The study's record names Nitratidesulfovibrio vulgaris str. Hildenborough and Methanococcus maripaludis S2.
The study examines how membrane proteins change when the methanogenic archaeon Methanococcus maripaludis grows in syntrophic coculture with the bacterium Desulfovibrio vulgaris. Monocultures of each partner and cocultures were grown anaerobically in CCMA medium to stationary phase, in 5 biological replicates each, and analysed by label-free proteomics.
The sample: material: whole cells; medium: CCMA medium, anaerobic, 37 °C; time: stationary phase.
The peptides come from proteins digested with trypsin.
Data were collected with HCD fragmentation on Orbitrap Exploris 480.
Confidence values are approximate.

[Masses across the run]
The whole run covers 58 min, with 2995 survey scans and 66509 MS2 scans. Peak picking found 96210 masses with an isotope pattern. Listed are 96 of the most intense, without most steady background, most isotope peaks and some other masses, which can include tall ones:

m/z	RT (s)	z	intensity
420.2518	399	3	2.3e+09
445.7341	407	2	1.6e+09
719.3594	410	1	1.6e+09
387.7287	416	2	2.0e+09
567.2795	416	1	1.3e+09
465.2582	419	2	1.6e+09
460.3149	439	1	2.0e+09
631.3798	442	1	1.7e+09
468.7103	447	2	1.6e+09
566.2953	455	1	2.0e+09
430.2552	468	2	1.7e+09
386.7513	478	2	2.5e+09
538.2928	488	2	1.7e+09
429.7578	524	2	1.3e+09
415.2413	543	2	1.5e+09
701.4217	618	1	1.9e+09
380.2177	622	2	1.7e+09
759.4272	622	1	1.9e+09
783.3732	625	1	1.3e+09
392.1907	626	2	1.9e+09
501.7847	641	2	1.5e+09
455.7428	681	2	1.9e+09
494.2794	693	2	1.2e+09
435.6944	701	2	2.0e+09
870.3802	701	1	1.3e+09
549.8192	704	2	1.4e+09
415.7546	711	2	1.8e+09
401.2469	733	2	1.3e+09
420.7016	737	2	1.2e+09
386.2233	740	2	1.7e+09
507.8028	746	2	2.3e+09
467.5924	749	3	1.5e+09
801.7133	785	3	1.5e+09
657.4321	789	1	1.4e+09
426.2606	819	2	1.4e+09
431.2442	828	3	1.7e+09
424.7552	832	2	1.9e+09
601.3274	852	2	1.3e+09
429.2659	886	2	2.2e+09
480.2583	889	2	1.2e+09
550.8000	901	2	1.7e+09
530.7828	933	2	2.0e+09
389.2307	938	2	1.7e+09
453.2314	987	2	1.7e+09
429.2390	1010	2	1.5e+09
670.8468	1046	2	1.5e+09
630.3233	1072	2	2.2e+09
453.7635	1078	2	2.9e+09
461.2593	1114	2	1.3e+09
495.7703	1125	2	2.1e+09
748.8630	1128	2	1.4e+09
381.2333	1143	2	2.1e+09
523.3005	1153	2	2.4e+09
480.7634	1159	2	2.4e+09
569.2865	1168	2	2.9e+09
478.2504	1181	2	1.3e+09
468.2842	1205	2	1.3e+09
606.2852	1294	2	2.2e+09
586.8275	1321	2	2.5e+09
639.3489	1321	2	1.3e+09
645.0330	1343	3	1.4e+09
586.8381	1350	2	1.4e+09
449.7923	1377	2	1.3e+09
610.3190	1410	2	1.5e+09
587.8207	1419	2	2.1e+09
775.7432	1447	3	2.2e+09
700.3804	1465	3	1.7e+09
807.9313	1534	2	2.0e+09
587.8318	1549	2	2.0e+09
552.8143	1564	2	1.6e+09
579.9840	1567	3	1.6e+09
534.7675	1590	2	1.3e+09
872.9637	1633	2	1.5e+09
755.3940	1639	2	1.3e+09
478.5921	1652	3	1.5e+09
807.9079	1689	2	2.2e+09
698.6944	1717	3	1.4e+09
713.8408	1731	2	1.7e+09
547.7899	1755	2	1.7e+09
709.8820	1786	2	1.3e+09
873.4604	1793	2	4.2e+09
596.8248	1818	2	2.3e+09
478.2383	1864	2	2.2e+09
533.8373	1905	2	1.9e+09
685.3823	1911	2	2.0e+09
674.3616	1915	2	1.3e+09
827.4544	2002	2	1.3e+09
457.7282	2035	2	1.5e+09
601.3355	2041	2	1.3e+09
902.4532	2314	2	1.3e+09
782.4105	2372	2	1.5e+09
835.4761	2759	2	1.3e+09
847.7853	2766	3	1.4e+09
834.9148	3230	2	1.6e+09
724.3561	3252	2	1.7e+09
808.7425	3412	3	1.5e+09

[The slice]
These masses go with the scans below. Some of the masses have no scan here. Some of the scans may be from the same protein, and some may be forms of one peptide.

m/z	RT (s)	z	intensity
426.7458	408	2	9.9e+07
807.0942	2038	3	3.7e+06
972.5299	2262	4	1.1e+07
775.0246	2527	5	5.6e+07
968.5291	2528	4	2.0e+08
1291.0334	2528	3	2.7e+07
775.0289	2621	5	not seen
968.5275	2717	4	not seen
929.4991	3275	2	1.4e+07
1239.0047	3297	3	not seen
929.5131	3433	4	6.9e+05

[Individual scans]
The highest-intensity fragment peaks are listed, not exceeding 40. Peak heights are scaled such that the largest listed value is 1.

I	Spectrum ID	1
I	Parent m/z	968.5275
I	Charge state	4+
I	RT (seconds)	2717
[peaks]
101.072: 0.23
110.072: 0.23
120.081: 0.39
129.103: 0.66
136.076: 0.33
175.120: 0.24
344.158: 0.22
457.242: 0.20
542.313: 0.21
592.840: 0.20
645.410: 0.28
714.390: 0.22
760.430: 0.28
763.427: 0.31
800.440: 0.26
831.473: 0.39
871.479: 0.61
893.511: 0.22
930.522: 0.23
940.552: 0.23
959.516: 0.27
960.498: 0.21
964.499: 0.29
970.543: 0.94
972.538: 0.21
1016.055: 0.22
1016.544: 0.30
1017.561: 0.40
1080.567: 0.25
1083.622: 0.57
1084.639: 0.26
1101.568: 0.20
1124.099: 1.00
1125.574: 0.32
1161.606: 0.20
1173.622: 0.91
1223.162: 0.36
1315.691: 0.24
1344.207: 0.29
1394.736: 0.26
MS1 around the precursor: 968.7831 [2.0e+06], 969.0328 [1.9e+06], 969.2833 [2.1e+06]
Ion assignments: 175.120 = y1, 645.410 = y6, 760.430 = y7, 831.473 = y8, 930.522 = y9, 1017.561 = y10, 1016.055 = y19 2+, 1080.567 = y20 2+, 1124.099 = y21 2+, 1173.622 = y22 2+, 1223.162 = y23 2+, 1315.691 = y25 2+, 1344.207 = y26 2+, 1394.736 = y27 2+, 800.440 = b7, 871.479 = b8, 970.543 = b9, 1083.622 = b10, 542.313 = b10 2+, 592.840 = b11 2+, 763.427 = b15 2+, 344.158 = int. TGGQ, 101.072 = Imm-Q
Peptide: KAMLQDIAVLTGGQVVSEDMGIKLENISVADLGTAKR (confidence 90%)
From: Chaperonin GroEL (groEL, Q72AL6, Nitratidesulfovibrio vulgaris)

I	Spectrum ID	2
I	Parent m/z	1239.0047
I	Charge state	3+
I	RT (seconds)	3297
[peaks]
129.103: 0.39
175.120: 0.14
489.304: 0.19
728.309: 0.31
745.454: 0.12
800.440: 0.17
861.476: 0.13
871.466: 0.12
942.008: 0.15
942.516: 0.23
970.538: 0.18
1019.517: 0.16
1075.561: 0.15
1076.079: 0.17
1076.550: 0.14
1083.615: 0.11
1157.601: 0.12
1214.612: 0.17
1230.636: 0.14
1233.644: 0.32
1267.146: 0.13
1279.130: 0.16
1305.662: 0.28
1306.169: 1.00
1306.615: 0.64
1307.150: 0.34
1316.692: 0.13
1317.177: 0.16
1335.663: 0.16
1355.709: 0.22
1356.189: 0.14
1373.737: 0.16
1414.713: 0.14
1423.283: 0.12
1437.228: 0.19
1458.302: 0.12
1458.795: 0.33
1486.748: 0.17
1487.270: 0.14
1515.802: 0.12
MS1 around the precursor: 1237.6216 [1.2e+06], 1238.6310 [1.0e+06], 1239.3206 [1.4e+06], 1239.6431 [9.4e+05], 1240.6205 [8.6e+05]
Relative to scan 1, this peptide measures about 156.09 Da lighter. Shared peaks include scan 1's b7, b8, b9 and b10. Shifted by that mass, divided by the ion's charge: scan 1's y10 to 861.476 (y9 here), y27 2+ to 1316.692 (y26 2+ here).
Ion assignments: 489.304 = y5, 861.476 = y9, 1458.795 = y14, 1316.692 = y26 2+, 1458.302 = y29 2+, 800.440 = b7, 871.466 = b8, 970.538 = b9, 1083.615 = b10, 129.103 = y1-H2O, 1305.662 = b25-NH3 2+
Peptide: KAMLQDIAVLTGGQVVSEDMGIKLENISVADLGTAK (confidence 60%); else anything else (confidence 40%)
From: Chaperonin GroEL (groEL, Q72AL6, Nitratidesulfovibrio vulgaris), if the peptide is right

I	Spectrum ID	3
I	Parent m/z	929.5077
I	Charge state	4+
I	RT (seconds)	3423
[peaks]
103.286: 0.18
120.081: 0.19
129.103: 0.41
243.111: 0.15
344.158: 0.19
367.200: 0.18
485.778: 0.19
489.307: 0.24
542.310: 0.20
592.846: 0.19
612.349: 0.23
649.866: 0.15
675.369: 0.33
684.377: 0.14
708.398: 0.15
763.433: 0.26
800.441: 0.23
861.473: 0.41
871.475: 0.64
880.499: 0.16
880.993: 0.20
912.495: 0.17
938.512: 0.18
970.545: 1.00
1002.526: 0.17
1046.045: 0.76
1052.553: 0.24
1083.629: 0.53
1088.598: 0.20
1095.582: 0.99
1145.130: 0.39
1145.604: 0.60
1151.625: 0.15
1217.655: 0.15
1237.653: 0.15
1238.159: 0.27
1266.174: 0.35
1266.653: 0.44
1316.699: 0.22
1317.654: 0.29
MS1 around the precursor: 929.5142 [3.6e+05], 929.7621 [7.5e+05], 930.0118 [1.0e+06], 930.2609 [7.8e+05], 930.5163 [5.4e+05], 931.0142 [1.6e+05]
Against scan 1, this peptide measures about 156.08 Da lighter. Shared peaks include scan 1's b7, b8, b9, b10, b10 2+, b11 2+ and b15 2+. Moved by the same mass, divided by the ion's charge: scan 1's y10 to 861.473 (y9 here), y20 2+ to 1002.526 (y19 2+ here), y21 2+ to 1046.045 (y20 2+ here), y22 2+ to 1095.582 (y21 2+ here), y23 2+ to 1145.130 (y22 2+ here).
Ion assignments: 489.307 = y5, 675.369 = y7, 861.473 = y9, 1088.598 = y11, 1217.655 = y12, 880.499 = y17 2+, 1002.526 = y19 2+, 1046.045 = y20 2+, 1095.582 = y21 2+, 1145.130 = y22 2+, 1237.653 = y24 2+, 1266.174 = y25 2+, 1316.699 = y26 2+, 800.441 = b7, 871.475 = b8, 970.545 = b9, 485.778 = b9 2+, 1083.629 = b10, 542.310 = b10 2+, 592.846 = b11 2+, 649.866 = b13 2+, 763.433 = b15 2+, 129.103 = y1-H2O, 612.349 = b12-H2O 2+, 912.495 = b18-NH3 2+, 243.111 = int. GGQ, 344.158 = int. TGGQ, 880.993 = y17 2+ isotope, 1238.159 = y24 2+ isotope
Peptide: KAMLQDIAVLTGGQVVSEDMGIKLENISVADLGTAK (confidence 90%)
From: Chaperonin GroEL (groEL, Q72AL6, Nitratidesulfovibrio vulgaris)

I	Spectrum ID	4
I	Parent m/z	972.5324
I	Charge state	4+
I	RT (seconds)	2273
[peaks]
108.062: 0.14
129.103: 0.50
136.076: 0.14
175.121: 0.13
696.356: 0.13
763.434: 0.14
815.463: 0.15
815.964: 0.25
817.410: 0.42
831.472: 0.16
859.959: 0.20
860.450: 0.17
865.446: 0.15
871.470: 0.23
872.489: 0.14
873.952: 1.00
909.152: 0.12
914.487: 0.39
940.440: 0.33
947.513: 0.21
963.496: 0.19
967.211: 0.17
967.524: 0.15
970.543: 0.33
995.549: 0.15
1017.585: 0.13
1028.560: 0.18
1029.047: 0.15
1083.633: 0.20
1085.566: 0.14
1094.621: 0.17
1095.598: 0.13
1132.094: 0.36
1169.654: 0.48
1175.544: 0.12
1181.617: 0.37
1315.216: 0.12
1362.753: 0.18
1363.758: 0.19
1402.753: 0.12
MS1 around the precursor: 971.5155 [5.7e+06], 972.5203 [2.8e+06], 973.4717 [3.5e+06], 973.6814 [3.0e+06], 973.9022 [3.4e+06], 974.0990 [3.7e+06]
Compared with scan 1, the neutral mass is about 16.02 Da heavier. The peaks in common include that scan's b8, b9, b10, b15 2+, y1 and y8. Shifted by that mass, divided by the ion's charge: scan 1's y21 2+ to 1132.094, y22 2+ to 1181.617, y27 2+ to 1402.753.
Ion assignments: 175.121 = y1, 831.472 = y8, 1017.585 = y10, 1132.094 = y21 2+, 1181.617 = y22 2+, 1402.753 = y27 2+, 871.470 = b8, 970.543 = b9, 1083.633 = b10, 763.434 = b15 2+, 1315.216 = y25-NH3 2+
Peptide: KAMLQDIAVLTGGQVVSEDM[+15.9949]GIKLENISVADLGTAKR (confidence 60%); else anything else (confidence 40%)
From: Chaperonin GroEL (groEL, Q72AL6, Nitratidesulfovibrio vulgaris), if the peptide is right

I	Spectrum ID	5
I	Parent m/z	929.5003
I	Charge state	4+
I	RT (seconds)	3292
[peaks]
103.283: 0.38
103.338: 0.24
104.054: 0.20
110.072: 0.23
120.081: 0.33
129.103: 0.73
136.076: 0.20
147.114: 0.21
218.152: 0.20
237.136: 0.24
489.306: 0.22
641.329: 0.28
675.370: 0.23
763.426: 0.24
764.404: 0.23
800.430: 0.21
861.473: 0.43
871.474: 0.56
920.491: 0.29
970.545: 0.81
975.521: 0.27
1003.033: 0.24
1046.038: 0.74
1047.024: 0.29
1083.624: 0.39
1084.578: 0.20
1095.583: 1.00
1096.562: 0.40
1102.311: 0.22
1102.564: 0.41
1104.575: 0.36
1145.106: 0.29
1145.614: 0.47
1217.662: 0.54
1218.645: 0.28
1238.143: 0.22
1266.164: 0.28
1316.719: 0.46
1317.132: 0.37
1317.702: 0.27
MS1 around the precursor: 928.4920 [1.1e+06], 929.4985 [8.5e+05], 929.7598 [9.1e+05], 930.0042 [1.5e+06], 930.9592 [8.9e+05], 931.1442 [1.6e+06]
Same precursor as scan 3, but 2 min earlier. Shared peaks include scan 3's b15 2+, y5, y7, y9, y20 2+, y21 2+, y22 2+ and y25 2+.
Ion assignments: 147.114 = y1, 218.152 = y2, 489.306 = y5, 675.370 = y7, 861.473 = y9, 1046.038 = y20 2+, 1095.583 = y21 2+, 1145.106 = y22 2+, 1266.164 = y25 2+, 800.430 = b7, 871.474 = b8, 970.545 = b9, 1083.624 = b10, 763.426 = b15 2+, 129.103 = y1-H2O, 104.054 = Imm-M, 1145.614 = y22 2+ isotope
Peptide: KAMLQDIAVLTGGQVVSEDMGIKLENISVADLGTAK (confidence 90%)
From: Chaperonin GroEL (groEL, Q72AL6, Nitratidesulfovibrio vulgaris)

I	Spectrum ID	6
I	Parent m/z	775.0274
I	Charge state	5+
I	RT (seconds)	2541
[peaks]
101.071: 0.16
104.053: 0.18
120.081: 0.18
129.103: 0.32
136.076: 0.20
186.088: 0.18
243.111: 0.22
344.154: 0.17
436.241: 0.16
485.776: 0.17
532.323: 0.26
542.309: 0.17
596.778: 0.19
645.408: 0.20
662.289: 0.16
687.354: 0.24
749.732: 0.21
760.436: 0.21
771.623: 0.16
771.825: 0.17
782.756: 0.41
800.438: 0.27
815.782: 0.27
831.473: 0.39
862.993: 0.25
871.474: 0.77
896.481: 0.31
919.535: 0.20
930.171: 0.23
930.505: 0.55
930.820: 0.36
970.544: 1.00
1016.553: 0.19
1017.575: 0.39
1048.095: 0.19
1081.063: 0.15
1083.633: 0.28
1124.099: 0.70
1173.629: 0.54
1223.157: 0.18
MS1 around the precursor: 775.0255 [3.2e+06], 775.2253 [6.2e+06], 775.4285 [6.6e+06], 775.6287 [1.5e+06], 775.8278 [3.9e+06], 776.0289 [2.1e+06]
The same neutral mass as scan 1, in a different charge state, but 3 min earlier. Shared peaks include scan 1's b10, y6, y7, y8, y10, y21 2+, y22 2+ and y23 2+.
Ion assignments: 532.323 = y5, 645.408 = y6, 760.436 = y7, 831.473 = y8, 1017.575 = y10, 1124.099 = y21 2+, 749.732 = y21 3+, 1173.629 = y22 2+, 782.756 = y22 3+, 1223.157 = y23 2+, 815.782 = y23 3+, 896.481 = y26 3+, 687.354 = b6, 800.438 = b7, 871.474 = b8, 436.241 = b8 2+, 970.544 = b9, 485.776 = b9 2+, 1083.633 = b10, 771.623 = precursor-NH3 5+, 186.088 = int. GQ, 243.111 = int. GGQ, 101.071 = Imm-Q, 104.053 = Imm-M, 771.825 = precursor-NH3 5+ isotope
Peptide: KAMLQDIAVLTGGQVVSEDMGIKLENISVADLGTAKR (confidence 90%)
From: Chaperonin GroEL (groEL, Q72AL6, Nitratidesulfovibrio vulgaris)

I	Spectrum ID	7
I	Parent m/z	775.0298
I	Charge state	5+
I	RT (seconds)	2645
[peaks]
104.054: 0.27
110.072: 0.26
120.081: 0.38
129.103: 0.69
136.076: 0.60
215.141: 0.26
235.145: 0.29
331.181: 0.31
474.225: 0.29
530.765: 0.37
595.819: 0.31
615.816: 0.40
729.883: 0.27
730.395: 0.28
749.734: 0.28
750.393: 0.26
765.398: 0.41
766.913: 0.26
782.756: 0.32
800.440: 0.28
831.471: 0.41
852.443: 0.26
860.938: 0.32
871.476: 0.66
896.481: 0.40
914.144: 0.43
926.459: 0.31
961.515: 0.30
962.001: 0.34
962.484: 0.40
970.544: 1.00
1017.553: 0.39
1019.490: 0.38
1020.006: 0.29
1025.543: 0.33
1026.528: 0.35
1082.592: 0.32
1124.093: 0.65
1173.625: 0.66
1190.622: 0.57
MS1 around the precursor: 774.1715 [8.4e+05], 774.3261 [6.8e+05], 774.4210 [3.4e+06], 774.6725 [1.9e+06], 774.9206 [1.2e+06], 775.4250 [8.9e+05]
The same precursor as scan 6, but 2 min later. Shared peaks include scan 6's b8, b9, y8, y21 2+, y21 3+, y22 2+, y22 3+ and y26 3+.
Ion assignments: 831.471 = y8, 1124.093 = y21 2+, 749.734 = y21 3+, 1173.625 = y22 2+, 782.756 = y22 3+, 896.481 = y26 3+, 331.181 = b3, 800.440 = b7, 871.476 = b8, 970.544 = b9, 104.054 = Imm-M
Peptide: KAMLQDIAVLTGGQVVSEDMGIKLENISVADLGTAKR (confidence 90%)
From: Chaperonin GroEL (groEL, Q72AL6, Nitratidesulfovibrio vulgaris)

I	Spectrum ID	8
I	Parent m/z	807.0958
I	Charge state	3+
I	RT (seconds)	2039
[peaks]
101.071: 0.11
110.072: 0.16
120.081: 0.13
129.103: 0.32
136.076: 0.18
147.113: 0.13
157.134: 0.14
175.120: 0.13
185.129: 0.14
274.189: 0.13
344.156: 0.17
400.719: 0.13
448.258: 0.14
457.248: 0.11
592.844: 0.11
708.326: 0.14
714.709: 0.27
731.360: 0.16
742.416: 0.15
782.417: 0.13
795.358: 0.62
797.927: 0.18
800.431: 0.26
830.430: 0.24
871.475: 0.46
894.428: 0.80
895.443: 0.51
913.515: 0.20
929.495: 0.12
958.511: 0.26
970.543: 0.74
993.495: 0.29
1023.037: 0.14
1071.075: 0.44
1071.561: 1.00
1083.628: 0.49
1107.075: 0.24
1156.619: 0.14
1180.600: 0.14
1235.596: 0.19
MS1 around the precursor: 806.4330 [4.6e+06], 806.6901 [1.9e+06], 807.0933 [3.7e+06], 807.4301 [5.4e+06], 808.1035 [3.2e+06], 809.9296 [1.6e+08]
Against scan 5, this peptide measures about 1295.71 Da lighter. Recurring here: that scan's b7, b8, b9, b10 and y1.
Ion assignments: 147.113 = y1, 708.326 = y6, 795.358 = y7, 894.428 = y8, 993.495 = y9, 1235.596 = y12, 800.431 = b7, 400.719 = b7 2+, 871.475 = b8, 970.543 = b9, 1083.628 = b10, 592.844 = b11 2+, 129.103 = y1-H2O, 731.360 = y7-CH4SO, 830.430 = y8-CH4SO, 929.495 = y9-CH4SO, 157.134 = int. IA-CO, 185.129 = int. IA, 344.156 = int. TGGQ, 101.071 = Imm-Q
Peptide: KAMLQDIAVLTGGQVVSEDM[+15.9949]GIK (confidence 90%)
From: Chaperonin GroEL (groEL, Q72AL6, Nitratidesulfovibrio vulgaris)

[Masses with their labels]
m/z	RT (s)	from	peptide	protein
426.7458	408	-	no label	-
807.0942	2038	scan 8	KAMLQDIAVLTGGQVVSEDM[+15.9949]GIK	groEL
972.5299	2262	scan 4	KAMLQDIAVLTGGQVVSEDM[+15.9949]GIKLENISVADLGTAKR (uncertain)	groEL, if the peptide is right
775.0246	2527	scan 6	KAMLQDIAVLTGGQVVSEDMGIKLENISVADLGTAKR	groEL
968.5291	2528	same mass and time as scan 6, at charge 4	KAMLQDIAVLTGGQVVSEDMGIKLENISVADLGTAKR	groEL
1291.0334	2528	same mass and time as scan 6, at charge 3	KAMLQDIAVLTGGQVVSEDMGIKLENISVADLGTAKR	groEL
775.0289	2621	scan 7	KAMLQDIAVLTGGQVVSEDMGIKLENISVADLGTAKR	groEL
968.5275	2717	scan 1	KAMLQDIAVLTGGQVVSEDMGIKLENISVADLGTAKR	groEL
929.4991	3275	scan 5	KAMLQDIAVLTGGQVVSEDMGIKLENISVADLGTAK	groEL
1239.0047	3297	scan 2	KAMLQDIAVLTGGQVVSEDMGIKLENISVADLGTAK (uncertain)	groEL, if the peptide is right
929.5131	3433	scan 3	KAMLQDIAVLTGGQVVSEDMGIKLENISVADLGTAK	groEL

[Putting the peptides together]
- Scans 1, 3, 5, 6, 7 and 8: 3 peptides of Chaperonin GroEL (groEL, Q72AL6, Nitratidesulfovibrio vulgaris). These scans cover residues 286-322 of its 547 residues. Scans 2 and 4 may belong here too.